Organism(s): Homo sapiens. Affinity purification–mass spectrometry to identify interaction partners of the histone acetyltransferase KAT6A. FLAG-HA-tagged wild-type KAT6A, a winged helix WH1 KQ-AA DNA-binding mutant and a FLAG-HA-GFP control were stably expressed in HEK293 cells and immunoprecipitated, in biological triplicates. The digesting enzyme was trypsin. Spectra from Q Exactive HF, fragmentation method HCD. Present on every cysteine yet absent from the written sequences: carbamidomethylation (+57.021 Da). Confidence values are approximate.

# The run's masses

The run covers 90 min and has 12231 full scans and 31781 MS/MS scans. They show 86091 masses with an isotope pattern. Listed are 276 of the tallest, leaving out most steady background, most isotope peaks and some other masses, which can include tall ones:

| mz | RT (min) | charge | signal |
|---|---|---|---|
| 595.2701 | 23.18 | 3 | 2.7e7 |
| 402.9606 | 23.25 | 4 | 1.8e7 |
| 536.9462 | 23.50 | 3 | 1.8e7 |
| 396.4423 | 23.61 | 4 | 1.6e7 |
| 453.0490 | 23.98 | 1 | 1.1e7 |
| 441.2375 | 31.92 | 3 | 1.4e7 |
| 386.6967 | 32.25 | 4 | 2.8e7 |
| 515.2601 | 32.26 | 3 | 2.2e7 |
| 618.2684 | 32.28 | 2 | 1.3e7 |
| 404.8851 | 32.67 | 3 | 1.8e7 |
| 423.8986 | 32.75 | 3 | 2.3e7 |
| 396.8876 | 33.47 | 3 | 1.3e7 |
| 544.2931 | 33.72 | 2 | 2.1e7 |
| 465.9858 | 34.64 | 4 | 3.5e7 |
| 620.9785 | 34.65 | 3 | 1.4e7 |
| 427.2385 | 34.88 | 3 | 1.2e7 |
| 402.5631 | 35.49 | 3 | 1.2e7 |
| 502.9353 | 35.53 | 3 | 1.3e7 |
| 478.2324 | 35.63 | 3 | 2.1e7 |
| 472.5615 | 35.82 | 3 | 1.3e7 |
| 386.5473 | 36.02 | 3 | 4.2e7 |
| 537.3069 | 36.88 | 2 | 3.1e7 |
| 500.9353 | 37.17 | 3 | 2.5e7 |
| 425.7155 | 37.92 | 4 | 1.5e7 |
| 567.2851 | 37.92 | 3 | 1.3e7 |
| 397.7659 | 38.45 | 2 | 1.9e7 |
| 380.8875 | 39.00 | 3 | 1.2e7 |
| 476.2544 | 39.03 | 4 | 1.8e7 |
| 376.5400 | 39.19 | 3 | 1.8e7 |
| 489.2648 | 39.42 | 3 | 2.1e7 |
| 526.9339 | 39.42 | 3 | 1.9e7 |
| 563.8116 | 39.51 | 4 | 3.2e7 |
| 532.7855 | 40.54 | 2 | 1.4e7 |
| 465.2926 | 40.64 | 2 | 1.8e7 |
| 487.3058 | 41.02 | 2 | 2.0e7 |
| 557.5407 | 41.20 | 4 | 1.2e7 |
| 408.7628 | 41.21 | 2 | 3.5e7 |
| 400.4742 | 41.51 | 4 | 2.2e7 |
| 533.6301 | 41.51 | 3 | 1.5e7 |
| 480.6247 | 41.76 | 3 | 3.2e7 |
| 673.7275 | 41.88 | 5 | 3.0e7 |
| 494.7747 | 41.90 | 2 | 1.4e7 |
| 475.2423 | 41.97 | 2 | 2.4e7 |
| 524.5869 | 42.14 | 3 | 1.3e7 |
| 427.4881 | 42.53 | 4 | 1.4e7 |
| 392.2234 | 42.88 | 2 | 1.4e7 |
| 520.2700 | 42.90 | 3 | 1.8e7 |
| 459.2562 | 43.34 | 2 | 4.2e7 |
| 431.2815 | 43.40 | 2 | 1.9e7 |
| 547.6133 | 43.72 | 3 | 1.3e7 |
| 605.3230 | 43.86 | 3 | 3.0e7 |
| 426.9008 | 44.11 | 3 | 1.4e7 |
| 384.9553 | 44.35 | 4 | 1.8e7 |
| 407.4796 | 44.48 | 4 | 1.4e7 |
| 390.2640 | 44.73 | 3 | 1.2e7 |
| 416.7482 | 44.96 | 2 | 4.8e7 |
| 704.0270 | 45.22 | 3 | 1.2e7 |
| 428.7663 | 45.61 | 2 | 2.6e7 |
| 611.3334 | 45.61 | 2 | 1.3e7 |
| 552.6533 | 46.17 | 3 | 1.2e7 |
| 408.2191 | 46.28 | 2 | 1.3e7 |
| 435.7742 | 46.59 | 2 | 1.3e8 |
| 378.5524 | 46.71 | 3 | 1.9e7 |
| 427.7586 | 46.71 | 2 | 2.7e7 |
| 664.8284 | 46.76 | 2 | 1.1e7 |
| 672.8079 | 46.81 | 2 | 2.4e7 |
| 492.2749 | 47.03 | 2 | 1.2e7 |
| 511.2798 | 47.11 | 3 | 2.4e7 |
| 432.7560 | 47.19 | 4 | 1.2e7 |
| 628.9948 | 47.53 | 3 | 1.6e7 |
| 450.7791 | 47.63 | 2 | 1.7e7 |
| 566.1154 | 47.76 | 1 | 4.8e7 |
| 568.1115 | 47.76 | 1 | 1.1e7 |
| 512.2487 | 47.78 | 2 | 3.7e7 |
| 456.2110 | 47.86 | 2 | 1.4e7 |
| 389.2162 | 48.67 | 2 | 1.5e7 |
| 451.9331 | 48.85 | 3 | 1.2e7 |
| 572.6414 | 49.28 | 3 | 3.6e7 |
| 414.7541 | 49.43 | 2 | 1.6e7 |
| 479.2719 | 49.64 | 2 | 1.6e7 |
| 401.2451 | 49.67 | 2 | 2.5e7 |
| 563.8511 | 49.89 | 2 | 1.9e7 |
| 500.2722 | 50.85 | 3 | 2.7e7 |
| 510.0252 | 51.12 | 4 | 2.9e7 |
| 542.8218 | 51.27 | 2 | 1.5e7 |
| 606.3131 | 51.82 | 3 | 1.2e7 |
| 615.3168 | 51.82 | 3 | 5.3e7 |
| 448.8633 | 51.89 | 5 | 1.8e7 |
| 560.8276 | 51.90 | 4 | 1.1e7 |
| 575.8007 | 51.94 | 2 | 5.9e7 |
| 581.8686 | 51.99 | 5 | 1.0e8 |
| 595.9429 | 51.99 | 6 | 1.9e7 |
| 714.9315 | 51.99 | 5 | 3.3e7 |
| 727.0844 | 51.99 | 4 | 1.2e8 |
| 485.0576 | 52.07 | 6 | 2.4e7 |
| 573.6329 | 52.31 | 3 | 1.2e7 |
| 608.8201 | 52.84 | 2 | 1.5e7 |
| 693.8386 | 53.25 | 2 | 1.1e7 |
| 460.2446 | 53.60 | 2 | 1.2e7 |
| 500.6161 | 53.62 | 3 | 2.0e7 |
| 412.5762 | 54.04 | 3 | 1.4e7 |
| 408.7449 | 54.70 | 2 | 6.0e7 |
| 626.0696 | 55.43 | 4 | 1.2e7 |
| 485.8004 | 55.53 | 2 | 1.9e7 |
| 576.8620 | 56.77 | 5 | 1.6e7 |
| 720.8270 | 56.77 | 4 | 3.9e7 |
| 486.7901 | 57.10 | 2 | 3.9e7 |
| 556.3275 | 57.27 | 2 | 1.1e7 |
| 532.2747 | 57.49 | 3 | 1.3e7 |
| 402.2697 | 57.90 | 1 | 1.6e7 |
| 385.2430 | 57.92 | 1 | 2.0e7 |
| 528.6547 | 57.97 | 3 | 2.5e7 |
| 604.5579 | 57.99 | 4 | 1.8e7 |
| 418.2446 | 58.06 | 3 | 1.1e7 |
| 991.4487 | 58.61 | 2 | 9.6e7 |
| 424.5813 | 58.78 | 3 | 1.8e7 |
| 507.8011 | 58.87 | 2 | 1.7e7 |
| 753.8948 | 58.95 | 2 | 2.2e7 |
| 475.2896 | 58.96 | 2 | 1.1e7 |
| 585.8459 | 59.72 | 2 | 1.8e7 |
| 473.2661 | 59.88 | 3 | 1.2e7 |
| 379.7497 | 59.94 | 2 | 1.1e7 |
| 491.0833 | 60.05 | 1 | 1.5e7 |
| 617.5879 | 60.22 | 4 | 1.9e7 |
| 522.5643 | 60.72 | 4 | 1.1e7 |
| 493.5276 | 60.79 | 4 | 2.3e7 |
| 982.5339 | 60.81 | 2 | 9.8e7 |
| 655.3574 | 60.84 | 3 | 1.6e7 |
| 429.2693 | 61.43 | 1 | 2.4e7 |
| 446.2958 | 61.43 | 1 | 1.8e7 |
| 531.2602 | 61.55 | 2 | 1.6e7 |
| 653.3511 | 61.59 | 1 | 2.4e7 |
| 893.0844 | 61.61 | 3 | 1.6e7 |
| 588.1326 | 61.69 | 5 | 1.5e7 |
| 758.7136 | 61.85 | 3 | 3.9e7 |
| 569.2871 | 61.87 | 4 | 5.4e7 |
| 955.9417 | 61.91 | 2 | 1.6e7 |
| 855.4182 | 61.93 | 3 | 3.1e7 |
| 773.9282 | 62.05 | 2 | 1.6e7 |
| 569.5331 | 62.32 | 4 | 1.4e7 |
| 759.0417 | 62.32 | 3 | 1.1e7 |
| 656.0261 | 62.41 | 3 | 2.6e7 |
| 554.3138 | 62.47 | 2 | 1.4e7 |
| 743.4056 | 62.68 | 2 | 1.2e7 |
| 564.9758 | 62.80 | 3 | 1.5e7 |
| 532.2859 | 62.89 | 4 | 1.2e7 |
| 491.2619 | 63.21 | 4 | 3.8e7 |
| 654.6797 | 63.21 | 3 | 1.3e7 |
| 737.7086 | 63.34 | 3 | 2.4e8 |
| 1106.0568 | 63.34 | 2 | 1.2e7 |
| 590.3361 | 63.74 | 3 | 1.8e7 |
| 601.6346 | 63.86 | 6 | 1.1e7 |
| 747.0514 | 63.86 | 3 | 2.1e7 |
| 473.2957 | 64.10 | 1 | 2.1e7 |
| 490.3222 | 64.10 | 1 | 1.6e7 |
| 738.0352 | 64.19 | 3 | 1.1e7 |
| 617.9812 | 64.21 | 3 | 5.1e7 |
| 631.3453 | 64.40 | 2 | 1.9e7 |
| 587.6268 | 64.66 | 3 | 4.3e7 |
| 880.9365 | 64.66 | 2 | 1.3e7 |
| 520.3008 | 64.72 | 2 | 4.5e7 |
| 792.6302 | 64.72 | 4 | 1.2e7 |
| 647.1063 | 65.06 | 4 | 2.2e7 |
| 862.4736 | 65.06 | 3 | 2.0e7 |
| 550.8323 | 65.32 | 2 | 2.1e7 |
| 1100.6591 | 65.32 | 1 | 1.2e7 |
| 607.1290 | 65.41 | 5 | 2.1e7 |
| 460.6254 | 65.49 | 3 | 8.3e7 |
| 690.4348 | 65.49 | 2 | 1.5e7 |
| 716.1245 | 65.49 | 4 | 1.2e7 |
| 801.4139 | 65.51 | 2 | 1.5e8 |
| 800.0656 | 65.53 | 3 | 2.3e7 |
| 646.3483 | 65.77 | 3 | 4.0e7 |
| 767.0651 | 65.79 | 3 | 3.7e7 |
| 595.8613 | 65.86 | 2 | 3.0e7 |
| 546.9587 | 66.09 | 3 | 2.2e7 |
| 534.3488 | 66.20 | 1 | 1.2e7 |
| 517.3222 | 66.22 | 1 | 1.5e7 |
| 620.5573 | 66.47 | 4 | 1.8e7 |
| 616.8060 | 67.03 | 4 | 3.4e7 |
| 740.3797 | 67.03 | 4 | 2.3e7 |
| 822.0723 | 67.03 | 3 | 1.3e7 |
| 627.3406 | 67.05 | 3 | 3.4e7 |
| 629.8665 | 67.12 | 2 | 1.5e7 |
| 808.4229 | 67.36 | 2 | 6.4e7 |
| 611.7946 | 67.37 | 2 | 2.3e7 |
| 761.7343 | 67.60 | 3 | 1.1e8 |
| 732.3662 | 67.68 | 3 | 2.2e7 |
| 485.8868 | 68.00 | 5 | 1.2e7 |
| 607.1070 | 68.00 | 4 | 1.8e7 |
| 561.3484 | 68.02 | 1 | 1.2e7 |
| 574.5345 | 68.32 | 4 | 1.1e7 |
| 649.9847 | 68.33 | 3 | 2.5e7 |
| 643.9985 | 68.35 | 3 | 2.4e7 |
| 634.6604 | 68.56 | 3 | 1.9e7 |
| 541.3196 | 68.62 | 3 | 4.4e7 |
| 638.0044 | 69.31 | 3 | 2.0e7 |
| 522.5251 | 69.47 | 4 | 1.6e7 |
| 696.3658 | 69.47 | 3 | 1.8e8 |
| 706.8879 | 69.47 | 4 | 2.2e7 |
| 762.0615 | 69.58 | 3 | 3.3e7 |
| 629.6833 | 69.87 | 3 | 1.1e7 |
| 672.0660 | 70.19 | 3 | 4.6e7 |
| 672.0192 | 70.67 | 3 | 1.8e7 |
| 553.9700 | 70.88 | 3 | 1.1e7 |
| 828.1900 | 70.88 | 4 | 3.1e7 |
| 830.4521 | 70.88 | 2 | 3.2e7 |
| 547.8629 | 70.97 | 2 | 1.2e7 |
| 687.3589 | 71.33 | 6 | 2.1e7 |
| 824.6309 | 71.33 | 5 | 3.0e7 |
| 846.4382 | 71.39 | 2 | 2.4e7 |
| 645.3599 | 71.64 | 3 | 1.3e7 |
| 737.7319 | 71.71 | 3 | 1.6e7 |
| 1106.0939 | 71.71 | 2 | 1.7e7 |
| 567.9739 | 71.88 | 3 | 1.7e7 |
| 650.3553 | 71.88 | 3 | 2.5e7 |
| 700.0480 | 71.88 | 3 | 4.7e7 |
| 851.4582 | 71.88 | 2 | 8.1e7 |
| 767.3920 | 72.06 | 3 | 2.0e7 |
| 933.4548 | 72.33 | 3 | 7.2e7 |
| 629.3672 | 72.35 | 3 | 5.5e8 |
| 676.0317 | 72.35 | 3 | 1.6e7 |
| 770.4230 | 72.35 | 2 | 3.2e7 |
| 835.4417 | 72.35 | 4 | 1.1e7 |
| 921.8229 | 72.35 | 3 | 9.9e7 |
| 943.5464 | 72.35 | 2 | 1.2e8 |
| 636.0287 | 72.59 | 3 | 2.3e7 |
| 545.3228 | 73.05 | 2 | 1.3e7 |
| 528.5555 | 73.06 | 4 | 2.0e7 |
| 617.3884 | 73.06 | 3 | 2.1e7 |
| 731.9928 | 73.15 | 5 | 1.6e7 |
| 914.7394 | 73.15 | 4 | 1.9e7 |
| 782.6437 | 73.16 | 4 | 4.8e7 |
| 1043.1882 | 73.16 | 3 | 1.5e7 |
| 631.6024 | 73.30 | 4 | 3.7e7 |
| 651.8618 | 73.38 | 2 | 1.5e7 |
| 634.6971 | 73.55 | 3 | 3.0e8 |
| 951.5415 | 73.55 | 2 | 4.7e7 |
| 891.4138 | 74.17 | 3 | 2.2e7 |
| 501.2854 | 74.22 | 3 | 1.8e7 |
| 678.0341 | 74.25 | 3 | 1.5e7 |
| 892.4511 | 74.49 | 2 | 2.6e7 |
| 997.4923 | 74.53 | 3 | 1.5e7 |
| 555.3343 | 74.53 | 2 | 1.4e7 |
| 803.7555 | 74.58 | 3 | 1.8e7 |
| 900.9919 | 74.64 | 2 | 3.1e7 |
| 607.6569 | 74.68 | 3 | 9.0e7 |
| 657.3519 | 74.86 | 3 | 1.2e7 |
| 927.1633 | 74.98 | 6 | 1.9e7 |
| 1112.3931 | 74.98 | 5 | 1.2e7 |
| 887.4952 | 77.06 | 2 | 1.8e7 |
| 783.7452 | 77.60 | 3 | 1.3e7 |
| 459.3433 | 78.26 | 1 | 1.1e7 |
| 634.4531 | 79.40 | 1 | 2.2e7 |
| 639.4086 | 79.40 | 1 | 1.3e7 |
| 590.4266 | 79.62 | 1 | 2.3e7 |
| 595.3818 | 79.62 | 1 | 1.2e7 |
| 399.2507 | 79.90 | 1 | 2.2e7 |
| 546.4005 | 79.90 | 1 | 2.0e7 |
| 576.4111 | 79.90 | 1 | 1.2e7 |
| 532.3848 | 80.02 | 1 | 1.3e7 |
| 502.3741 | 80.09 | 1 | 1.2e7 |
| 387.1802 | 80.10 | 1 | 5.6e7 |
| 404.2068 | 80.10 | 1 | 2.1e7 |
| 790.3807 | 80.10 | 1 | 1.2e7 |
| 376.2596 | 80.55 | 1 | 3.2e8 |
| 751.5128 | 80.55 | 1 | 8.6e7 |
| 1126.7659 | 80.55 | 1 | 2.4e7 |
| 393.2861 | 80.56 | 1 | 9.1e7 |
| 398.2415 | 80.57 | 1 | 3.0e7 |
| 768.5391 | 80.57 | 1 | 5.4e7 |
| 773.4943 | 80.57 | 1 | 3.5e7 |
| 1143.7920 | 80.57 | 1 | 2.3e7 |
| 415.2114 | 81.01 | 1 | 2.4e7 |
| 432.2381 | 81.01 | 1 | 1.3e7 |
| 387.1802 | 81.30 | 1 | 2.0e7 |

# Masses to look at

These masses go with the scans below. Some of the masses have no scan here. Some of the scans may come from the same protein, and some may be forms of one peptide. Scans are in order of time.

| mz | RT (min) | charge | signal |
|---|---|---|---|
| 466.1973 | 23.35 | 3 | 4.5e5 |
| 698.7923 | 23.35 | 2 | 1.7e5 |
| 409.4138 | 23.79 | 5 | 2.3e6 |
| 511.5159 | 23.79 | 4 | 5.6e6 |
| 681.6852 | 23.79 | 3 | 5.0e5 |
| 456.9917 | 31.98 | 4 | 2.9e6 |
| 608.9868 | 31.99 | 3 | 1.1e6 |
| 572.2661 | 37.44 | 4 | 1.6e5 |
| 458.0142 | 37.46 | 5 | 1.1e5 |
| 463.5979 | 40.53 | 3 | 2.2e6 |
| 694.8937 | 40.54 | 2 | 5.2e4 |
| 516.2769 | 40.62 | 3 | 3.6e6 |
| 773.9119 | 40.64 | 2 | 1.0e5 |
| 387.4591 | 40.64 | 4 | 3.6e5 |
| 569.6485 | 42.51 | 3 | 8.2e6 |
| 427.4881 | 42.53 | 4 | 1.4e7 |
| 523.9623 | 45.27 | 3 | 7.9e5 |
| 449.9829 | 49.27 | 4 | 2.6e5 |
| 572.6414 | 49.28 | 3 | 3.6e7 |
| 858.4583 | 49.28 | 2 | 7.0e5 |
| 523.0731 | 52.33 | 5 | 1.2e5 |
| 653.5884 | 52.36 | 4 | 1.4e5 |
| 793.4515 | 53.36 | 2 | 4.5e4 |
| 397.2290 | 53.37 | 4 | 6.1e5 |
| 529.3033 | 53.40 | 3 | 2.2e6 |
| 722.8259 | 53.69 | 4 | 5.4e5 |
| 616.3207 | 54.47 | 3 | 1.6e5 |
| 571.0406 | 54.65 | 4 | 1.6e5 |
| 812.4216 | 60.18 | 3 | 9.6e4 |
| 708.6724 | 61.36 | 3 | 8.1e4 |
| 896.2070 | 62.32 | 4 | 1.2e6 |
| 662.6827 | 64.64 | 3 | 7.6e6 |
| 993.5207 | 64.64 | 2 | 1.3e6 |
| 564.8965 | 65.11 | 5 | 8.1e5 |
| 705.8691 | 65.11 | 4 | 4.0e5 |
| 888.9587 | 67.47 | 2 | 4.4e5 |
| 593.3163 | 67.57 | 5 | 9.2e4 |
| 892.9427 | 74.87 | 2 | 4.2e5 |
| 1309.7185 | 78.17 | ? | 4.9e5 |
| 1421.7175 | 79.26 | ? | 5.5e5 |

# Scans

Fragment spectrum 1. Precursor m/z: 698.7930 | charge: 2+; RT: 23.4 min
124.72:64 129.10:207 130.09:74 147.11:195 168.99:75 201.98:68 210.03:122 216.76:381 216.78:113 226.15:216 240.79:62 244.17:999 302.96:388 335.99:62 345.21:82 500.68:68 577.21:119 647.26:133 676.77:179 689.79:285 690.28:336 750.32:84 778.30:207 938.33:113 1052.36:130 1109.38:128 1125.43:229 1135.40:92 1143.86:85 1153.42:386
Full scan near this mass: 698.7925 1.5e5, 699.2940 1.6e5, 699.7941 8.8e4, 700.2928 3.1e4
Peaks accounted for:
147.11	y(1) +K
244.17	y(2) +P
345.21	y(3) +T
750.32	y(6) +MCN
647.26	b(5)
778.30	b(6) +M
938.33	b(7) +C
1052.36	b(8) +N
1153.42	b(9) +T
577.21	b(9)²⁺
129.10	y(1)-H2O
130.09	y(1)-NH3
226.15	y(2)-H2O
1135.40	b(9)-H2O
1125.43	a(9)
689.79	precursor-H2O²⁺
690.28	precursor-NH3²⁺
Candidates: {"RSECNMCNTPK": "near certain"}
From: Zinc finger Ran-binding domain-containing protein 2 (ZRANB2, O95218)

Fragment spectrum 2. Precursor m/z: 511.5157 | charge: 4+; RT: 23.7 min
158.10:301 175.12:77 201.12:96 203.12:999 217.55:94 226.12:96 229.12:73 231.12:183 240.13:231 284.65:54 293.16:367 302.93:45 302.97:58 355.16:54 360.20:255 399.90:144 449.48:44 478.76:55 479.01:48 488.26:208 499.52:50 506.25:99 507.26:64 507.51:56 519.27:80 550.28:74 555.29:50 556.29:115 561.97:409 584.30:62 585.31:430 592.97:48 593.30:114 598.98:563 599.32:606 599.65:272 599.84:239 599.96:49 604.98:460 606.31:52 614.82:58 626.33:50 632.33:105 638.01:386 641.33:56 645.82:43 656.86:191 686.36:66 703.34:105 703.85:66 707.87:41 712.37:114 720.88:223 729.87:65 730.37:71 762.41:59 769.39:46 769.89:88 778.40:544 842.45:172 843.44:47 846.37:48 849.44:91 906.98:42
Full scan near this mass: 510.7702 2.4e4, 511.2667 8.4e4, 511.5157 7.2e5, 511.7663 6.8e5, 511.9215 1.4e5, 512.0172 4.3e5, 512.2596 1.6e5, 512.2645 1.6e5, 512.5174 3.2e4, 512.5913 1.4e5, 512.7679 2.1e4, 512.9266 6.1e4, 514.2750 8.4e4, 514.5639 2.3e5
Peaks accounted for:
175.12	y(1) +R
360.20	y(3) +GQ
585.31	y(5) +PQ
293.16	y(5)²⁺
686.36	y(6) +T
399.90	y(11)³⁺
656.86	y(12)²⁺ +D
720.88	y(13)²⁺ +Q
842.45	y(15)²⁺ +KD
561.97	y(15)³⁺
906.98	y(16)²⁺ +E
604.98	y(16)³⁺
638.01	y(17)³⁺ +V
478.76	y(17)⁴⁺
231.12	b(2) +MV
488.26	b(4) +EK
846.37	b(7) +DQD
729.87	b(13)²⁺
778.40	b(14)²⁺ +P
519.27	b(14)³⁺
284.65	y(5)-NH3²⁺
712.37	y(13)-NH3²⁺
769.39	b(14)-H2O²⁺
769.89	b(14)-NH3²⁺
203.12	a(2)
507.26	precursor-NH3⁴⁺
201.12	internal VE-CO
226.12	internal PQ
229.12	internal VE
479.01	y(17)⁴⁺ 13C
507.51	precursor-NH3⁴⁺ 13C
730.37	b(13)²⁺ 13C
Candidates: {"MVEKDQDGGRKLTPQGQR": "near certain"}
From: Small ribosomal subunit protein eS19 (RPS19, P39019)

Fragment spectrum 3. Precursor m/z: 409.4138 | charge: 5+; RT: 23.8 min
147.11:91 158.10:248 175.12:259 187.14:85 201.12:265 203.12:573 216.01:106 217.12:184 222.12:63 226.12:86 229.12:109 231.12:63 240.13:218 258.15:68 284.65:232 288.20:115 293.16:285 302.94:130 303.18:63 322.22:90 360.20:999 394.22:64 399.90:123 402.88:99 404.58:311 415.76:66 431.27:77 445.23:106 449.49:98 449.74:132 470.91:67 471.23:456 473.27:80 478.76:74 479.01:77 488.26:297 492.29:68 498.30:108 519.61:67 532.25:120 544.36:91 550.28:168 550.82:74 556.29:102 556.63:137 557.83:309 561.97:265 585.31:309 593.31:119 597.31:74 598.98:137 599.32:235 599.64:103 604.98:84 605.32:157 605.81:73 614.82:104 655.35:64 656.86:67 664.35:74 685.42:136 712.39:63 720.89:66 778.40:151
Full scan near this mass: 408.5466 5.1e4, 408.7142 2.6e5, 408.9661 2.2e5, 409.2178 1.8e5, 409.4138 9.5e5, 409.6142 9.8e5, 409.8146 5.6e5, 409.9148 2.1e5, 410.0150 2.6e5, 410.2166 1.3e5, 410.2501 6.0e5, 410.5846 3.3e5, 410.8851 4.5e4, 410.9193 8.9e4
The same neutral mass as scan 2, in a different charge state and at about the same time. The peaks in common include scan 2's y(3), y(5), y(5)²⁺, y(11)³⁺, y(12)²⁺, y(13)²⁺, y(15)³⁺ and y(16)³⁺.
Peaks accounted for:
175.12	y(1) +R
303.18	y(2) +Q
360.20	y(3) +G
585.31	y(5) +PQ
293.16	y(5)²⁺
399.90	y(11)³⁺
656.86	y(12)²⁺ +D
720.89	y(13)²⁺ +Q
561.97	y(15)³⁺ +KD
604.98	y(16)³⁺ +E
231.12	b(2) +MV
488.26	b(4) +EK
778.40	b(14)²⁺
284.65	y(5)-NH3²⁺
712.39	y(13)-NH3²⁺
471.23	b(4)-NH3
203.12	a(2)
201.12	internal VE-CO
226.12	internal PQ
229.12	internal VE
240.13	internal EK-H2O
258.15	internal EK
605.32	y(16)³⁺ 13C
Candidates: {"MVEKDQDGGRKLTPQGQR": "near certain"}
From: Small ribosomal subunit protein eS19 (RPS19, P39019)

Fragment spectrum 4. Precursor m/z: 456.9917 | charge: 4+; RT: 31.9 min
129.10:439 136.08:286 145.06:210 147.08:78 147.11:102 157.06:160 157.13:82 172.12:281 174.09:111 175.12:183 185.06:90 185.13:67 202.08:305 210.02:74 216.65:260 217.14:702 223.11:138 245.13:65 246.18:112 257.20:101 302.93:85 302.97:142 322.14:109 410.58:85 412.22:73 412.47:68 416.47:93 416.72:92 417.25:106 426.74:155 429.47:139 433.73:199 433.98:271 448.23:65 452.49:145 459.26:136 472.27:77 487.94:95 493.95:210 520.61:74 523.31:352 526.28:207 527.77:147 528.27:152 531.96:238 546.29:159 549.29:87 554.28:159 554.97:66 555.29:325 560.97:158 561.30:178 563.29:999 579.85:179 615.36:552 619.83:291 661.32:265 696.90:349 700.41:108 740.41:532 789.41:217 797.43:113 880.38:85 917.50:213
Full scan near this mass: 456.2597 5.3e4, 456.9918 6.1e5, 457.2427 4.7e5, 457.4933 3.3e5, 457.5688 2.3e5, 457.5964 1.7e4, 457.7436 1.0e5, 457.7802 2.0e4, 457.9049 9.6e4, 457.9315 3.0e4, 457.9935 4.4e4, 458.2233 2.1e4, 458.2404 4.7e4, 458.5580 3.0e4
Peaks accounted for:
175.12	y(1) +R
417.25	y(3) +LE
546.29	y(4) +E
661.32	y(5) +D
789.41	y(6) +K
917.50	y(7) +K
459.26	y(7)²⁺
523.31	y(8)²⁺ +K
579.85	y(9)²⁺ +I
615.36	y(10)²⁺ +A
410.58	y(10)³⁺
696.90	y(11)²⁺ +Y
740.41	y(12)²⁺ +S
493.95	y(12)³⁺
797.43	y(13)²⁺ +N
531.96	y(13)³⁺
560.97	y(14)³⁺ +S
145.06	b(2) +GS
528.27	y(4)-H2O
452.49	precursor-H2O⁴⁺
322.14	internal SYA
136.08	imm Y
561.30	y(14)³⁺ 13C
Candidates: {"GSSNSYAIKKKDELER": "near certain"}
From: Small ribosomal subunit protein uS7 (RPS5, P46782)

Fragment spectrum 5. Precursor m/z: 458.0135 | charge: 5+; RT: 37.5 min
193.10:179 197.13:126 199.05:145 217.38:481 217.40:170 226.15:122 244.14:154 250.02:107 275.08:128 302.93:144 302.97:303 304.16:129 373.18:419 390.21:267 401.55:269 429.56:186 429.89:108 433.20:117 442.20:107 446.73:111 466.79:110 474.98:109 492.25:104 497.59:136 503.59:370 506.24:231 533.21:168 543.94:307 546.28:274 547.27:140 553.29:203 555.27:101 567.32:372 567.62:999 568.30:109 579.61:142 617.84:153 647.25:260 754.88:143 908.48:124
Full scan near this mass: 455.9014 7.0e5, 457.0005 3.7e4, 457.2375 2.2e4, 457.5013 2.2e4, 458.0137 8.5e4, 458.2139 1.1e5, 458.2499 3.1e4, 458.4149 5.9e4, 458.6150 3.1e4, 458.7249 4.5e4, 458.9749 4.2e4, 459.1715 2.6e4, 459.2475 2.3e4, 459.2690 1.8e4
Peaks accounted for:
304.16	y(2) +ER
433.20	y(3) +E
546.28	y(4) +L
908.48	y(7) +YAK
567.32	y(9)²⁺ +PK
617.84	y(10)²⁺ +T
754.88	y(12)²⁺ +CN
503.59	y(12)³⁺
547.27	y(13)³⁺ +M
244.14	b(2) +RS
373.18	b(3) +E
533.21	b(4) +C
647.25	b(5) +N
Candidates: {"RSECNMCNTPKYAKLEER": "near certain"}
From: Zinc finger Ran-binding domain-containing protein 2 (ZRANB2, O95218)

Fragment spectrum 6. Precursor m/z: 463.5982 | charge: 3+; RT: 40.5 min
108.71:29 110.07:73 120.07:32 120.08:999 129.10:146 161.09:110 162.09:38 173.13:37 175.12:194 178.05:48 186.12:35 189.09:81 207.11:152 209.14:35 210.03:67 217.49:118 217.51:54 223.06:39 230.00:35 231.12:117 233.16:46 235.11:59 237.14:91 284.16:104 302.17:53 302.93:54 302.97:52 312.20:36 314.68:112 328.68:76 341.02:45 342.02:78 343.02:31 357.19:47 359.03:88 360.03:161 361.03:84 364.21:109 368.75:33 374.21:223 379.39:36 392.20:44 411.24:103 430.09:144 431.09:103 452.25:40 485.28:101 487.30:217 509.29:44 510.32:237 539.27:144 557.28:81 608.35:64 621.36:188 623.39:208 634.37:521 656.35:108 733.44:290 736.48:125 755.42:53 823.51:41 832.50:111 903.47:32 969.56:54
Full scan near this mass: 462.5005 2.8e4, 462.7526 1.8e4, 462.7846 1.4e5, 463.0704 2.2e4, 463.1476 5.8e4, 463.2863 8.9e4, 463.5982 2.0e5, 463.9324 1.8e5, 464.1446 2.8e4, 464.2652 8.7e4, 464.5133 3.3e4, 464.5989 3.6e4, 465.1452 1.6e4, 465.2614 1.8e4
Peaks accounted for:
175.12	y(1) +R
374.21	y(3) +AQ
487.30	y(4) +I
634.37	y(5) +F
733.44	y(6) +V
832.50	y(7) +V
969.56	y(8) +H
485.28	y(8)²⁺
621.36	y(11)²⁺ +SGK
235.11	b(2) +FS
557.28	b(5) +GKH
656.35	b(6) +V
328.68	b(6)²⁺
755.42	b(7) +V
357.19	y(3)-NH3
539.27	b(5)-H2O
207.11	a(2)
186.12	internal GK
209.14	internal HV-CO
237.14	internal HV
110.07	imm H
120.08	imm F
Candidates: {"FSGKHVVFIAQR": "near certain"}
From: Small ribosomal subunit protein eS7 (RPS7, P62081)

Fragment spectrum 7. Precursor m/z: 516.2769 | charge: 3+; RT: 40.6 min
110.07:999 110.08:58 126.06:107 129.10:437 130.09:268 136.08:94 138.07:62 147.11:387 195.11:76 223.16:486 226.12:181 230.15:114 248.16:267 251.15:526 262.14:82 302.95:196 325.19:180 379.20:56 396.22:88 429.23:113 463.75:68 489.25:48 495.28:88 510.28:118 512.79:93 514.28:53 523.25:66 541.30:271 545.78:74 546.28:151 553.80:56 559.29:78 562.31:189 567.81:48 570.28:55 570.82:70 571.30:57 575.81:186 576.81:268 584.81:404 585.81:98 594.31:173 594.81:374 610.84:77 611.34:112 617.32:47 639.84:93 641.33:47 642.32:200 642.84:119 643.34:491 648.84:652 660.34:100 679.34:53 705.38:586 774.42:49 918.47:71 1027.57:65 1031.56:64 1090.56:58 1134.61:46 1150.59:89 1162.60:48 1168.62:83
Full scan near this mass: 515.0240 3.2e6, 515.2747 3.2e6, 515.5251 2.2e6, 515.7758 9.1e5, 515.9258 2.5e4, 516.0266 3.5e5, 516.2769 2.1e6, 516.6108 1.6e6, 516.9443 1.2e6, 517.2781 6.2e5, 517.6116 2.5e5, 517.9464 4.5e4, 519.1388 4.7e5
Peaks accounted for:
147.11	y(1) +K
248.16	y(2) +T
379.20	y(3) +M
523.25	y(5) +GS
679.34	y(7) +GV
648.84	y(13)²⁺
705.38	y(14)²⁺ +L
251.15	b(2) +HL
512.79	b(10)²⁺
541.30	b(11)²⁺ +G
1168.62	b(12) +S
584.81	b(12)²⁺
129.10	y(1)-H2O
130.09	y(1)-NH3
230.15	y(2)-H2O
639.84	y(13)-H2O²⁺
575.81	b(12)-H2O²⁺
641.33	b(13)-H2O²⁺
223.16	a(2)
510.28	precursor-H2O³⁺
110.07	imm H
136.08	imm Y
Candidates: {"HLYLRGGAGVGSMTK": "near certain"}
From: Small ribosomal subunit protein eS19 (RPS19, P39019)
Looks chimeric with: APQVYTIPPPKEQM(+15.99)AKDK, 4+, precursor 515.02. Ions: y(2) 262.14, b(4) 396.22, b(5) 559.29, b(6) 660.34, y(9) 1090.56

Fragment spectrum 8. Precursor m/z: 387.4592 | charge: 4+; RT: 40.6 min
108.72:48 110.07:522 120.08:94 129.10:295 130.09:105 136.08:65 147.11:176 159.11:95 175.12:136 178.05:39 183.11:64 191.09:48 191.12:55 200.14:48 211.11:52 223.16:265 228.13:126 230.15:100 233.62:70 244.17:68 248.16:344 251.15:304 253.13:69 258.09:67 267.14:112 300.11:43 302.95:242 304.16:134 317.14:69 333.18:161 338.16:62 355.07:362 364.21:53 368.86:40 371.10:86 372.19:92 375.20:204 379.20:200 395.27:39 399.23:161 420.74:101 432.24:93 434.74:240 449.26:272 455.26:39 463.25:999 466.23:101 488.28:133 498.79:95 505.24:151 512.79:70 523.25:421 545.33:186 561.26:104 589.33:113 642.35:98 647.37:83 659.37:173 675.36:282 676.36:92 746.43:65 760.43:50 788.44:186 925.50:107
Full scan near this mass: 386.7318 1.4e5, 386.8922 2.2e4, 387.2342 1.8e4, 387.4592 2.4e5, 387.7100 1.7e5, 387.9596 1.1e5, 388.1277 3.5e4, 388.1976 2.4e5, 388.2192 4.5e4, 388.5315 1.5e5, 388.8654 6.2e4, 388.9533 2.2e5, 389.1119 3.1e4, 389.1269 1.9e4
The same neutral mass as scan 7, in a different charge state and at about the same time. The peaks in common include scan 7's b(2), b(10)²⁺, y(1), y(2), y(3) and y(5).
Peaks accounted for:
147.11	y(1) +K
248.16	y(2) +T
379.20	y(3) +M
466.23	y(4) +S
233.62	y(4)²⁺
523.25	y(5) +G
251.15	b(2) +HL
399.23	b(7)²⁺
434.74	b(8)²⁺ +A
925.50	b(9) +G
463.25	b(9)²⁺
512.79	b(10)²⁺ +V
129.10	y(1)-H2O
130.09	y(1)-NH3
230.15	y(2)-H2O
505.24	y(5)-H2O
253.13	y(5)-H2O²⁺
223.16	a(2)
228.13	internal AGV
110.07	imm H
136.08	imm Y
Candidates: {"HLYLRGGAGVGSMTK": "near certain"}
From: Small ribosomal subunit protein eS19 (RPS19, P39019)

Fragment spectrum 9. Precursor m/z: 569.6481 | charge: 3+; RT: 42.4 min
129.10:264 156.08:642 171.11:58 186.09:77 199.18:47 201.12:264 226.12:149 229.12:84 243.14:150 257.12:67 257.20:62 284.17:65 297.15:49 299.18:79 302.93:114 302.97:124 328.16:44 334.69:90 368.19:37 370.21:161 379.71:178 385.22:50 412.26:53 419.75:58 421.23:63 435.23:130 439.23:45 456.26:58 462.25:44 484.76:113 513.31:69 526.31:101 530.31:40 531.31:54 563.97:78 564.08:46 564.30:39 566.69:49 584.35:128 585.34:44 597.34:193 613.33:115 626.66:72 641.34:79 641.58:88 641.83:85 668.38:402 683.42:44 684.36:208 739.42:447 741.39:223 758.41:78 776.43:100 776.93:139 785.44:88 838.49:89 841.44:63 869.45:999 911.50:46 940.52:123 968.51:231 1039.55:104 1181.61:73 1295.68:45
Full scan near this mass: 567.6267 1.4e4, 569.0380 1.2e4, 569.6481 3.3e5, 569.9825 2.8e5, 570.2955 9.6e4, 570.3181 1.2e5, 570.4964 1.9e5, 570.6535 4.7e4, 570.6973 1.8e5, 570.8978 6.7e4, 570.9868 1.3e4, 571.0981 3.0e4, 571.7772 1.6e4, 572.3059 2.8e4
Peaks accounted for:
156.08	y(1) +H
284.17	y(2) +K
412.26	y(3) +K
526.31	y(4) +N
597.34	y(5) +A
299.18	y(5)²⁺
668.38	y(6) +A
334.69	y(6)²⁺
739.42	y(7) +A
370.21	y(7)²⁺
838.49	y(8) +V
419.75	y(8)²⁺
531.31	y(15)³⁺
229.12	b(2) +DL
613.33	b(5) +DRI
684.36	b(6) +A
741.39	b(7) +G
869.45	b(8) +Q
435.23	b(8)²⁺
968.51	b(9) +V
484.76	b(9)²⁺
1039.55	b(10) +A
1181.61	b(12) +AA
1295.68	b(13) +N
776.43	b(15)²⁺ +KK
201.12	a(2)
940.52	a(9)
563.97	precursor-NH3³⁺
171.11	internal VA
186.09	internal GQ
243.14	internal NK
257.12	internal AGQ
257.20	internal KK
328.16	internal AAAN
385.22	internal LDR
456.26	internal DRIA
776.93	b(15)²⁺ 13C
Candidates: {"DLDRIAGQVAAANKKH": "near certain"}
From: Small ribosomal subunit protein eS19 (RPS19, P39019)

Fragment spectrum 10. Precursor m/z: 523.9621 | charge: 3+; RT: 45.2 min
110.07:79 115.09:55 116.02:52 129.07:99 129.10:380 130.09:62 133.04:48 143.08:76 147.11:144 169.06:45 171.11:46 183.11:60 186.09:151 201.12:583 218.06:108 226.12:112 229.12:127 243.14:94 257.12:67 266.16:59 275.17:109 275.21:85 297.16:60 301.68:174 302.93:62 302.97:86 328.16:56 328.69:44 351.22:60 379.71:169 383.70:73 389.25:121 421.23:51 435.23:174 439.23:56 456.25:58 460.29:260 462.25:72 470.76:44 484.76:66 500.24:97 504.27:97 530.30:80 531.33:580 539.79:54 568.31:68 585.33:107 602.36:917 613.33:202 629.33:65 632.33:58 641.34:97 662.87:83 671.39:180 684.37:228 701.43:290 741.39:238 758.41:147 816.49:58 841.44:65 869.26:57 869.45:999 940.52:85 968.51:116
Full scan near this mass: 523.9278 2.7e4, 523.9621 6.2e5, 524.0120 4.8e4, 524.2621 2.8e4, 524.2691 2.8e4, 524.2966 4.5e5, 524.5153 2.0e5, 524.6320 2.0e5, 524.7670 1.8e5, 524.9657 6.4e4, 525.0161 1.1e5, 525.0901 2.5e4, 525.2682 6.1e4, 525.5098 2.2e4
Against scan 9, the neutral mass is about 137.06 Da lighter. The peaks in common include scan 9's b(2), b(5), b(6), b(7), b(8), b(8)²⁺, b(9) and b(9)²⁺. Moved by the same mass: scan 9's y(2) to 147.11 (y(1) here), y(3) to 275.21 (y(2) here), y(4) to 389.25 (y(3) here), y(5) to 460.29 (y(4) here), y(6) to 531.33 (y(5) here).
Peaks accounted for:
147.11	y(1) +K
275.21	y(2) +K
389.25	y(3) +N
460.29	y(4) +A
531.33	y(5) +A
266.16	y(5)²⁺
602.36	y(6) +A
301.68	y(6)²⁺
701.43	y(7) +V
351.22	y(7)²⁺
671.39	y(13)²⁺
229.12	b(2) +DL
500.24	b(4) +DR
613.33	b(5) +I
684.37	b(6) +A
741.39	b(7) +G
869.45	b(8) +Q
435.23	b(8)²⁺
968.51	b(9) +V
484.76	b(9)²⁺
129.10	y(1)-H2O
130.09	y(1)-NH3
585.33	y(6)-NH3
940.52	y(10)-NH3
470.76	y(10)-NH3²⁺
662.87	y(13)-NH3²⁺
201.12	a(2)
115.09	internal AA-CO
129.07	internal AG
143.08	internal AA
171.11	internal VA
186.09	internal GQ
243.14	internal NK
257.12	internal AGQ
328.16	internal AAAN
456.25	internal DRIA
Candidates: {"DLDRIAGQVAAANKK": "near certain"}
From: Small ribosomal subunit protein eS19 (RPS19, P39019)

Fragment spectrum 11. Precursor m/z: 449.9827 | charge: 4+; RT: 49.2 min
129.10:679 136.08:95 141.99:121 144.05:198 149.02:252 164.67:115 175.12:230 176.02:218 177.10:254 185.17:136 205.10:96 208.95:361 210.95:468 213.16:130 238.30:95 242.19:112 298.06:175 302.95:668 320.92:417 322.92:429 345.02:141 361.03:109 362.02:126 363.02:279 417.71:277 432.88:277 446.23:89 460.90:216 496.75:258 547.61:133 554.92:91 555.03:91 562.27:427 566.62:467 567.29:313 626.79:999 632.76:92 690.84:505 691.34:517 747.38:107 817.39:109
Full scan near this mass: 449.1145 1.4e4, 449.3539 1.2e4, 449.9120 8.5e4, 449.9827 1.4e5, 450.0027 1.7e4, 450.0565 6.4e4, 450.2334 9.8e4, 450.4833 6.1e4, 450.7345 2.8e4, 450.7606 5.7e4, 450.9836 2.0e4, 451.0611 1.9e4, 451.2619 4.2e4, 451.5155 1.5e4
Peaks accounted for:
175.12	y(1) +R
417.71	y(7)²⁺
496.75	y(9)²⁺ +GT
562.27	y(10)²⁺ +M
626.79	y(11)²⁺ +E
690.84	y(12)²⁺ +K
460.90	y(12)³⁺
547.61	y(14)³⁺ +FL
566.62	y(15)³⁺ +G
747.38	b(14)²⁺
817.39	y(7)-NH3
129.10	a(2)
177.10	internal GF-CO
205.10	internal GF
242.19	internal LK
136.08	imm Y
691.34	y(12)²⁺ 13C
Candidates: {"VGFLKEMGTPGYRGER": "near certain"}
From: Ribosomal protein uL30-like (RPL7L1, Q6DKI1)

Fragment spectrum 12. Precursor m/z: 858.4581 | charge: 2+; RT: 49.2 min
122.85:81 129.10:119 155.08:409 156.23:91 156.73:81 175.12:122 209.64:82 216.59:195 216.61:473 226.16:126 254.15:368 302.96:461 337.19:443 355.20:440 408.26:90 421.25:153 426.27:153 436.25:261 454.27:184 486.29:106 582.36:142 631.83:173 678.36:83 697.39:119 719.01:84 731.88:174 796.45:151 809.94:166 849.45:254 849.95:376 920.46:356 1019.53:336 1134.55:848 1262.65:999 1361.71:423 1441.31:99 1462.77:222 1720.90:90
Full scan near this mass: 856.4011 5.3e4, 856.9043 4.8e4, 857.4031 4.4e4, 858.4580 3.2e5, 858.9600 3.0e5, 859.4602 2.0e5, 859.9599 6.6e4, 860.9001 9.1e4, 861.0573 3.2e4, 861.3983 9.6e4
Peaks accounted for:
175.12	y(1) +R
421.25	y(3) +FV
678.36	y(5) +QE
920.46	y(7) +NQ
1019.53	y(8) +V
1134.55	y(9) +D
1262.65	y(10) +K
631.83	y(10)²⁺
1361.71	y(11) +V
1462.77	y(12) +T
731.88	y(12)²⁺
809.94	y(14)²⁺ +GV
155.08	b(2) +PG
254.15	b(3) +V
355.20	b(4) +T
454.27	b(5) +V
582.36	b(6) +K
697.39	b(7) +D
796.45	b(8) +V
337.19	b(4)-H2O
436.25	b(5)-H2O
226.16	a(3)
426.27	a(5)
849.45	precursor-H2O²⁺
849.95	precursor-NH3²⁺
Candidates: {"PGVTVKDVNQQEFVR": "near certain"}
From: Small ribosomal subunit protein eS19 (RPS19, P39019)

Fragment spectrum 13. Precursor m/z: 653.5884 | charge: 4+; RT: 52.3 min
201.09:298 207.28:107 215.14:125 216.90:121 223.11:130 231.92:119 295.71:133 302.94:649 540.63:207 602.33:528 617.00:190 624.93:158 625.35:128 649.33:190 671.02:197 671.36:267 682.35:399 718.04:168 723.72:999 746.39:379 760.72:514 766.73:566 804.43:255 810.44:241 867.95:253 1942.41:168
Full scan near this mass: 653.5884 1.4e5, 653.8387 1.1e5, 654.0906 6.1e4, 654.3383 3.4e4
Peaks accounted for:
602.33	y(11)²⁺
682.35	y(12)²⁺ +C
746.39	y(13)²⁺ +K
810.44	y(14)²⁺ +K
540.63	y(14)³⁺
867.95	y(15)²⁺ +D
671.02	y(17)³⁺ +YI
723.72	y(19)³⁺ +GT
766.73	y(20)³⁺ +E
804.43	y(21)³⁺ +I
201.09	b(2) +EA
649.33	precursor-NH3⁴⁺
Candidates: {"EAIEGTYIDKKCPFTGNVSIRGR": "very likely"}
From: Small ribosomal subunit protein uS17 (RPS11, P62280)

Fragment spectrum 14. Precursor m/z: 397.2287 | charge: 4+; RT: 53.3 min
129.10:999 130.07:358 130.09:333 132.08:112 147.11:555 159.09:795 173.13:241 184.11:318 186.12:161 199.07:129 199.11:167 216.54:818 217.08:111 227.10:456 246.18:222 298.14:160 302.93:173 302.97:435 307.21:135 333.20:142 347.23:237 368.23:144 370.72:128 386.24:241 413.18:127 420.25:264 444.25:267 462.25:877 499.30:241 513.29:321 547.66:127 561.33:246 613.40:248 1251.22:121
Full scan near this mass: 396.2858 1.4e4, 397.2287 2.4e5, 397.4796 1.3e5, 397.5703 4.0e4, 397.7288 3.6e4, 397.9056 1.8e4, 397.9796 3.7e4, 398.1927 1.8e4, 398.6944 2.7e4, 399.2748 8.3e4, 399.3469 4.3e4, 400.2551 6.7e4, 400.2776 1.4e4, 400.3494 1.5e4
Peaks accounted for:
147.11	y(1) +K
246.18	y(2) +V
347.23	y(3) +T
462.25	y(4) +D
561.33	y(5) +V
386.24	b(4)
613.40	b(6) +KV
307.21	b(6)²⁺
420.25	b(8)²⁺ +PE
513.29	b(9)²⁺ +W
129.10	y(1)-H2O
130.09	y(1)-NH3
444.25	y(4)-H2O
368.23	b(4)-H2O
186.12	internal GK
199.07	internal DT-H2O
199.11	internal PE-CO
217.08	internal DT
227.10	internal PE
413.18	internal PEW
159.09	imm W
Candidates: {"SGKLKVPEWVDTVK": "near certain"}
From: Small ribosomal subunit protein eS19 (RPS19, P39019)

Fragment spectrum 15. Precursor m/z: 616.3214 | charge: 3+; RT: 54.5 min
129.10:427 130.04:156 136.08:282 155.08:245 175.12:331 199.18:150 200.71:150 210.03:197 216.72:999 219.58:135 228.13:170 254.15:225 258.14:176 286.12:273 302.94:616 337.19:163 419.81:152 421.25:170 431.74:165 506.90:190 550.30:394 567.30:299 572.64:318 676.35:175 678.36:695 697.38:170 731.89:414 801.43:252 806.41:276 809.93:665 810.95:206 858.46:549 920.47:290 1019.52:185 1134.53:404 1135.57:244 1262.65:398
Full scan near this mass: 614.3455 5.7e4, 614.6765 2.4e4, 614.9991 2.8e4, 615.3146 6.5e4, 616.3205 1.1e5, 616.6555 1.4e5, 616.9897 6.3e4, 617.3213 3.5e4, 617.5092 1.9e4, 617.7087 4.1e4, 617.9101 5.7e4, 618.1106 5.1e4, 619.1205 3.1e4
Compared with scan 12, this peptide measures about 131.04 Da heavier. Shared peaks include that scan's y(3), y(5), y(7), y(8), y(9), y(10), y(12)²⁺ and y(14)²⁺. Moved by the same mass: that scan's b(2) to 286.12 (b(3) here).
Peaks accounted for:
175.12	y(1) +R
421.25	y(3) +FV
550.30	y(4) +E
678.36	y(5) +Q
806.41	y(6) +Q
920.47	y(7) +N
1019.52	y(8) +V
1134.53	y(9) +D
1262.65	y(10) +K
731.89	y(12)²⁺ +TV
809.93	y(14)²⁺ +GV
858.46	y(15)²⁺ +P
572.64	y(15)³⁺
286.12	b(3) +MPG
801.43	y(14)-NH3²⁺
567.30	b(6)-H2O
155.08	internal PG
254.15	internal PGV
258.14	internal GVT
Candidates: {"MPGVTVKDVNQQEFVR": "near certain"}
From: Small ribosomal subunit protein eS19 (RPS19, P39019)

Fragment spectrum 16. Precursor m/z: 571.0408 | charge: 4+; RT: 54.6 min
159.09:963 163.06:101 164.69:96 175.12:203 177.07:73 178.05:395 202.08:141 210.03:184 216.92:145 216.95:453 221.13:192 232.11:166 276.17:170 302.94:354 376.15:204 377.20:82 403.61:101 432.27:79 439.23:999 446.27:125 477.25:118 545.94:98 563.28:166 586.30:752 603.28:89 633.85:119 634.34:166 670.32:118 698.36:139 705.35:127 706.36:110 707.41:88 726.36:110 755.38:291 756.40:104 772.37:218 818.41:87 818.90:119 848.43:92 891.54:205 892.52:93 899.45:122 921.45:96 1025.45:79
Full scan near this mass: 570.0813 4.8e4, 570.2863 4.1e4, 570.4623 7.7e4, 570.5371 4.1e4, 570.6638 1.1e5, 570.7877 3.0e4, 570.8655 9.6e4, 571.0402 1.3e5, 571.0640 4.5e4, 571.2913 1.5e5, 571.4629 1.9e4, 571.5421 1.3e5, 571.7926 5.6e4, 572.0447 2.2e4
Peaks accounted for:
175.12	y(1) +R
276.17	y(2) +T
439.23	y(3) +Y
586.30	y(4) +F
772.37	y(5) +W
707.41	b(6)
891.54	b(8) +LA
446.27	b(8)²⁺
633.85	b(11)²⁺ +PYD
698.36	b(12)²⁺ +E
755.38	b(13)²⁺ +N
848.43	b(14)²⁺ +W
432.27	b(4)-H2O
376.15	internal PYD
159.09	imm W
634.34	b(11)²⁺ 13C
Candidates: {"LAKHKELAPYDENWFYTR": "near certain"}
From: Small ribosomal subunit protein eS19 (RPS19, P39019)

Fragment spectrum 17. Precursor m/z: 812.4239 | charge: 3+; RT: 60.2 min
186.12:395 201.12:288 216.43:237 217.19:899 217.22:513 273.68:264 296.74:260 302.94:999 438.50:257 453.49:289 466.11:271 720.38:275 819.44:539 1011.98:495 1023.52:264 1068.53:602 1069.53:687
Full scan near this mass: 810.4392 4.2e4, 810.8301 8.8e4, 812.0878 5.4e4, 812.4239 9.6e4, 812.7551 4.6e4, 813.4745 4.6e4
Peaks accounted for:
720.38	y(6)
819.44	y(7) +V
1023.52	y(9) +GF
1011.98	y(18)²⁺
1068.53	y(19)²⁺ +I
Candidates: {"LGKIVDRIDNDGDGFVTTEELK with an M+1 precursor": "toss-up"}
From: Reticulocalbin-1 (RCN1, Q15293), if the peptide is right

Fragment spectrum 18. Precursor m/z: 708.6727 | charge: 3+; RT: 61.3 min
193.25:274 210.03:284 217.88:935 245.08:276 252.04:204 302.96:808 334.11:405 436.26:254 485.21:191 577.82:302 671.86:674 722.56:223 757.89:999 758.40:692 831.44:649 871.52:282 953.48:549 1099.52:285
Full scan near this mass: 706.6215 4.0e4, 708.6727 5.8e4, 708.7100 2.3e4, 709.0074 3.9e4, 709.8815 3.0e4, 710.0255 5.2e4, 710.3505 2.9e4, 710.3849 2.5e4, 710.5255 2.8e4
Peaks accounted for:
871.52	y(8)
436.26	y(8)²⁺
577.82	y(11)²⁺ +PAD
671.86	y(13)²⁺ +ST
831.44	y(16)²⁺ +FTA
953.48	y(18)²⁺ +DE
334.11	b(3) +SMD
245.08	internal DE
Candidates: {"SMDEFTASTPADLGEAGRLR": "very likely"}
From: Wings apart-like protein homolog (WAPL, Q7Z5K2)

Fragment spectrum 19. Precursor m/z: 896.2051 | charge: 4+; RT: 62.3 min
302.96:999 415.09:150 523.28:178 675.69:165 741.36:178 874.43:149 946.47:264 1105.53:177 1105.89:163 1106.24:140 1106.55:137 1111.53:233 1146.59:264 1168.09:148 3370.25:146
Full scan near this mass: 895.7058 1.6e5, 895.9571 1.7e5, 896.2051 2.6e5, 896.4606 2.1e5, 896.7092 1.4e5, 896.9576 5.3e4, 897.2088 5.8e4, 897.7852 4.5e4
Peaks accounted for:
946.47	y(8)
523.28	y(9)²⁺ +V
1146.59	y(10) +T
1111.53	b(19)²⁺
741.36	b(19)³⁺
1168.09	b(20)²⁺ +I
Candidates: {"HKNMSVHLSPCFRDVQIGDIVTVGECRPLSK with an M+2 precursor": "toss-up"}
From: Small ribosomal subunit protein uS17 (RPS11, P62280), if the peptide is right

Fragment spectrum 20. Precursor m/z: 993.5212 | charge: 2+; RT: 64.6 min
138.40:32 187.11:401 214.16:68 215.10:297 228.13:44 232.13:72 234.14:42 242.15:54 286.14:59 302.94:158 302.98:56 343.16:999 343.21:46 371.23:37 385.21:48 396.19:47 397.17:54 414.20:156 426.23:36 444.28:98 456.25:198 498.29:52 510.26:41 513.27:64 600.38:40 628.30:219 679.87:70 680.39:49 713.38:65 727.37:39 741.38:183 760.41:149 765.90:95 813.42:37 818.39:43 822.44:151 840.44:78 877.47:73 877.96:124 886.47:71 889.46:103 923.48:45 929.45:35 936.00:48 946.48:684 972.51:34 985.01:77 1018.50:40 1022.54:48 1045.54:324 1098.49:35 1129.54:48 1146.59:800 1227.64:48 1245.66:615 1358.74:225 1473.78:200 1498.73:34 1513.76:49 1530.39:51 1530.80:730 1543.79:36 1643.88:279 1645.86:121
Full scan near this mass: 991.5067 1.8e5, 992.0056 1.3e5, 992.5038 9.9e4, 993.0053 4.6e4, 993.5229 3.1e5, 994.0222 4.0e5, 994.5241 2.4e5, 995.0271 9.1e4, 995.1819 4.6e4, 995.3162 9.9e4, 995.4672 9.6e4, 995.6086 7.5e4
Peaks accounted for:
234.14	y(2) +SK
444.28	y(4) +PL
600.38	y(5) +R
760.41	y(6) +C
889.46	y(7) +E
946.48	y(8) +G
1045.54	y(9) +V
1146.59	y(10) +T
1245.66	y(11) +V
1358.74	y(12) +I
679.87	y(12)²⁺
1473.78	y(13) +D
1530.80	y(14) +G
765.90	y(14)²⁺
1643.88	y(15) +I
822.44	y(15)²⁺
886.47	y(16)²⁺ +Q
936.00	y(17)²⁺ +V
215.10	b(2) +DV
343.16	b(3) +Q
456.25	b(4) +I
513.27	b(5) +G
628.30	b(6) +D
741.38	b(7) +I
840.44	b(8) +V
929.45	y(8)-NH3
1513.76	y(14)-NH3
877.47	y(16)-H2O²⁺
877.96	y(16)-NH3²⁺
923.48	b(9)-H2O
187.11	a(2)
713.38	a(7)
985.01	precursor-NH3²⁺
214.16	internal QI-CO
228.13	internal VQ
242.15	internal QI
286.14	internal IGD
385.21	internal GDIV
414.20	internal QIGD
Candidates: {"DVQIGDIVTVGECRPLSK": "near certain"}
From: Small ribosomal subunit protein uS17 (RPS11, P62280)

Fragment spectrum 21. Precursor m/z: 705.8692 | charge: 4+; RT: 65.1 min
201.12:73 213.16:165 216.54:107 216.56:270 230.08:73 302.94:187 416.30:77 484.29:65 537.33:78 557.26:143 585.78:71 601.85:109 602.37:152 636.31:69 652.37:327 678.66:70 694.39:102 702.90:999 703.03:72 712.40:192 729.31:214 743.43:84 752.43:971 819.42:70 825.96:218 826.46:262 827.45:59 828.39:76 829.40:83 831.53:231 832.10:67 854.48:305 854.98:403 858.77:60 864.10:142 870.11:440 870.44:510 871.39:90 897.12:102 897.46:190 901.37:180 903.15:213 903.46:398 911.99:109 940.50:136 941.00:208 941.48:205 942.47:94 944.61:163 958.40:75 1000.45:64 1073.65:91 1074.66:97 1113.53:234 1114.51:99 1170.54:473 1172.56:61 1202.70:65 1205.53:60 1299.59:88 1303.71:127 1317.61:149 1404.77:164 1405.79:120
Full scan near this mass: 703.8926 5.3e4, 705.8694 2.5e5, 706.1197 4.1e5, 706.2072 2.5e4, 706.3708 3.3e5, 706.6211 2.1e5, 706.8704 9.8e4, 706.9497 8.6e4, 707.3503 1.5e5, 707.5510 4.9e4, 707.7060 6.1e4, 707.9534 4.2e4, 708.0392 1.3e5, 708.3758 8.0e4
Peaks accounted for:
416.30	y(3) +IKR
602.37	y(4) +W
831.53	y(6) +KT
944.61	y(7) +L
1073.65	y(8) +E
537.33	y(8)²⁺
1202.70	y(9) +E
601.85	y(9)²⁺
652.37	y(10)²⁺ +T
1404.77	y(11) +T
702.90	y(11)²⁺
752.43	y(12)²⁺ +V
825.96	y(13)²⁺ +F
854.48	y(14)²⁺ +G
911.99	y(15)²⁺ +D
940.50	y(16)²⁺ +G
870.11	y(22)³⁺
903.15	y(23)³⁺ +V
213.16	b(2) +IV
484.29	b(4) +DR
712.40	b(6) +ID
941.48	b(8) +ND
1113.53	b(10) +GD
557.26	b(10)²⁺
1170.54	b(11) +G
585.78	b(11)²⁺
1317.61	b(12) +F
743.43	y(12)-H2O²⁺
694.39	b(6)-H2O
1299.59	b(12)-H2O
201.12	internal VT
230.08	internal DN
826.46	y(13)²⁺ 13C
854.98	y(14)²⁺ 13C
941.00	y(16)²⁺ 13C
1074.66	y(8) 13C
Candidates: {"IVDRIDNDGDGFVTTEELKTWIKR": "near certain"}
From: Reticulocalbin-1 (RCN1, Q15293)

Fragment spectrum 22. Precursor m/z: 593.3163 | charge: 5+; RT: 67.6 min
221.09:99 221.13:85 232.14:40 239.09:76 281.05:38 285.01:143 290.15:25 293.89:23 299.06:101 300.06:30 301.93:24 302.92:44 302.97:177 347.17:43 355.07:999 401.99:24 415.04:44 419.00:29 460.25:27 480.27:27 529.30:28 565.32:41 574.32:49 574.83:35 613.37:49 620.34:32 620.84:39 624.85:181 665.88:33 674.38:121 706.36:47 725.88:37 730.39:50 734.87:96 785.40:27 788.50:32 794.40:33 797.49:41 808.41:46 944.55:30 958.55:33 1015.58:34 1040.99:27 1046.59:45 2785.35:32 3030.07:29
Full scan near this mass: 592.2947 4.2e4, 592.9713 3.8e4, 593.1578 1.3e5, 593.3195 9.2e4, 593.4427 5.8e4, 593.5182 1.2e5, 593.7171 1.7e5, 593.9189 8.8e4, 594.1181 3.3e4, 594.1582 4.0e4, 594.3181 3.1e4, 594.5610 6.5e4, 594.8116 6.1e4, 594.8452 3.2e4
Peaks accounted for:
788.50	y(6)
1046.59	y(8) +EE
574.32	y(9)²⁺ +T
624.85	y(10)²⁺ +T
674.38	y(11)²⁺ +V
620.34	b(11)²⁺
706.36	b(13)²⁺ +GD
734.87	b(14)²⁺ +G
808.41	b(15)²⁺ +F
565.32	y(9)-H2O²⁺
620.84	b(11)²⁺ 13C
Candidates: {"LGKIVDRIDNDGDGFVTTEELKTWIK": "very likely"}
From: Reticulocalbin-1 (RCN1, Q15293)

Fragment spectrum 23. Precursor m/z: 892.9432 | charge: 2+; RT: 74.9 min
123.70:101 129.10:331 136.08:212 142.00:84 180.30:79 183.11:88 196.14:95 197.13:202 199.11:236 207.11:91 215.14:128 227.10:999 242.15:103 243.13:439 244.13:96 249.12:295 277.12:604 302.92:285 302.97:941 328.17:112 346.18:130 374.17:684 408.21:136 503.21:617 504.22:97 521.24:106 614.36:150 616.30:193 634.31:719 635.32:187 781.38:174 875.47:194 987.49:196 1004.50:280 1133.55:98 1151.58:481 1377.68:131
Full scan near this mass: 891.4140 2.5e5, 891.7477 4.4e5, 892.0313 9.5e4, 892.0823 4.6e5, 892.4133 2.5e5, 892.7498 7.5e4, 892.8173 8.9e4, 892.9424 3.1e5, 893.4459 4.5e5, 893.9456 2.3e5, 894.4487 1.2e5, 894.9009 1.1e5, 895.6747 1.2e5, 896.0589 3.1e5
Peaks accounted for:
408.21	y(3) +FQ(+0.98)L
634.31	y(5) +PE
781.38	y(6) +F
215.14	b(2) +LT
614.36	b(6)
875.47	b(8) +NF
1004.50	b(9) +E
1151.58	b(10) +F
1377.68	b(12) +PE
243.13	y(2)-H2O
616.30	y(5)-H2O
197.13	b(2)-H2O
987.49	b(9)-NH3
1133.55	b(10)-H2O
374.17	internal EFP
503.21	internal EFPE
521.24	internal FEFP
Candidates: {"LTGKDVNFEFPEFQ(+0.98)L": "very likely"}
From: Small ribosomal subunit protein eS7 (RPS7, P62081)

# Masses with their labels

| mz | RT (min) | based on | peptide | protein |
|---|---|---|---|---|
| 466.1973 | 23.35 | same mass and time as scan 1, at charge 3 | RSECNMCNTPK | ZRANB2 |
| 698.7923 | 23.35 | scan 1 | RSECNMCNTPK | ZRANB2 |
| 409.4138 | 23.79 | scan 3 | MVEKDQDGGRKLTPQGQR | RPS19 |
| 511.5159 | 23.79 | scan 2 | MVEKDQDGGRKLTPQGQR | RPS19 |
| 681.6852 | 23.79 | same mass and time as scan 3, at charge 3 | MVEKDQDGGRKLTPQGQR | RPS19 |
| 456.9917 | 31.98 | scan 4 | GSSNSYAIKKKDELER | RPS5 |
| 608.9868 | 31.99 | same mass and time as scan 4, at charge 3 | GSSNSYAIKKKDELER | RPS5 |
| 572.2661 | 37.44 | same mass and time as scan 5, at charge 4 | RSECNMCNTPKYAKLEER | ZRANB2 |
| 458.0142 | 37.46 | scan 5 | RSECNMCNTPKYAKLEER | ZRANB2 |
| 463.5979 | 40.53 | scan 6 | FSGKHVVFIAQR | RPS7 |
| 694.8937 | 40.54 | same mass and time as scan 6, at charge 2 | FSGKHVVFIAQR | RPS7 |
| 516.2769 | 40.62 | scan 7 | HLYLRGGAGVGSMTK | RPS19 |
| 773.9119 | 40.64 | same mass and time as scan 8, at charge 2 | HLYLRGGAGVGSMTK | RPS19 |
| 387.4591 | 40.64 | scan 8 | HLYLRGGAGVGSMTK | RPS19 |
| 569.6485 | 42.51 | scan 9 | DLDRIAGQVAAANKKH | RPS19 |
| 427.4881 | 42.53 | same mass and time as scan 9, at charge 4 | DLDRIAGQVAAANKKH | RPS19 |
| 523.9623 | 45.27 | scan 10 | DLDRIAGQVAAANKK | RPS19 |
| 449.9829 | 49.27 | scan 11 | VGFLKEMGTPGYRGER | RPL7L1 |
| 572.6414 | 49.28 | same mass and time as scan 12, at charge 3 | PGVTVKDVNQQEFVR | RPS19 |
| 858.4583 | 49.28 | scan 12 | PGVTVKDVNQQEFVR | RPS19 |
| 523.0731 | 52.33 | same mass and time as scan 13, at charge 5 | EAIEGTYIDKKCPFTGNVSIRGR | RPS11 |
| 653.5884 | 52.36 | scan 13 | EAIEGTYIDKKCPFTGNVSIRGR | RPS11 |
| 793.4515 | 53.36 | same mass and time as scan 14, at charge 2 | SGKLKVPEWVDTVK | RPS19 |
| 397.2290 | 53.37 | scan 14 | SGKLKVPEWVDTVK | RPS19 |
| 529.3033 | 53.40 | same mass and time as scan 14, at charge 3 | SGKLKVPEWVDTVK | RPS19 |
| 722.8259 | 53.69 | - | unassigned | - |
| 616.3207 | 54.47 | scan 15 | MPGVTVKDVNQQEFVR | RPS19 |
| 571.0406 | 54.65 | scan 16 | LAKHKELAPYDENWFYTR | RPS19 |
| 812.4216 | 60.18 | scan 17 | LGKIVDRIDNDGDGFVTTEELK with an M+1 precursor (uncertain) | RCN1, if the peptide is right |
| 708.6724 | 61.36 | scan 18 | SMDEFTASTPADLGEAGRLR | WAPL |
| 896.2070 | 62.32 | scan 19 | HKNMSVHLSPCFRDVQIGDIVTVGECRPLSK with an M+2 precursor (uncertain) | RPS11, if the peptide is right |
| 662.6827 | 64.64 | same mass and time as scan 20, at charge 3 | DVQIGDIVTVGECRPLSK | RPS11 |
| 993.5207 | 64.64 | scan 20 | DVQIGDIVTVGECRPLSK | RPS11 |
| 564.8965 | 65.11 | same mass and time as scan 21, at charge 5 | IVDRIDNDGDGFVTTEELKTWIKR | RCN1 |
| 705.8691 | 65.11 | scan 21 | IVDRIDNDGDGFVTTEELKTWIKR | RCN1 |
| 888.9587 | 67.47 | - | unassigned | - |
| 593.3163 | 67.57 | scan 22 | LGKIVDRIDNDGDGFVTTEELKTWIK | RCN1 |
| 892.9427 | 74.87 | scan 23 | LTGKDVNFEFPEFQ(+0.98)L | RPS7 |
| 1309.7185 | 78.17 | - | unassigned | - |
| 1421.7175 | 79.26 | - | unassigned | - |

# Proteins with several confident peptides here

- Scans 1 and 5: 2 peptides of Zinc finger Ran-binding domain-containing protein 2 (ZRANB2, O95218). These scans cover residues 82-99 of its 330 residues.
- Scans 2, 3, 7, 8, 9, 10, 12, 14, 15 and 16: 8 peptides of Small ribosomal subunit protein eS19 (RPS19, P39019). These scans cover residues 1-16, 25-56, 63-77 and 112-145 of its 145 residues.
- Scans 6 and 23: 2 peptides of Small ribosomal subunit protein eS7 (RPS7, P62081). These scans cover residues 87-98 and 180-194 of its 194 residues.
- Scans 13 and 20: 2 peptides of Small ribosomal subunit protein uS17 (RPS11, P62280). These scans cover residues 49-71 and 119-136 of its 158 residues. Scan 19 may belong here too.
- Scans 21 and 22: 2 peptides of Reticulocalbin-1 (RCN1, Q15293). These scans cover residues 84-110 of its 331 residues. Scan 17 may belong here too.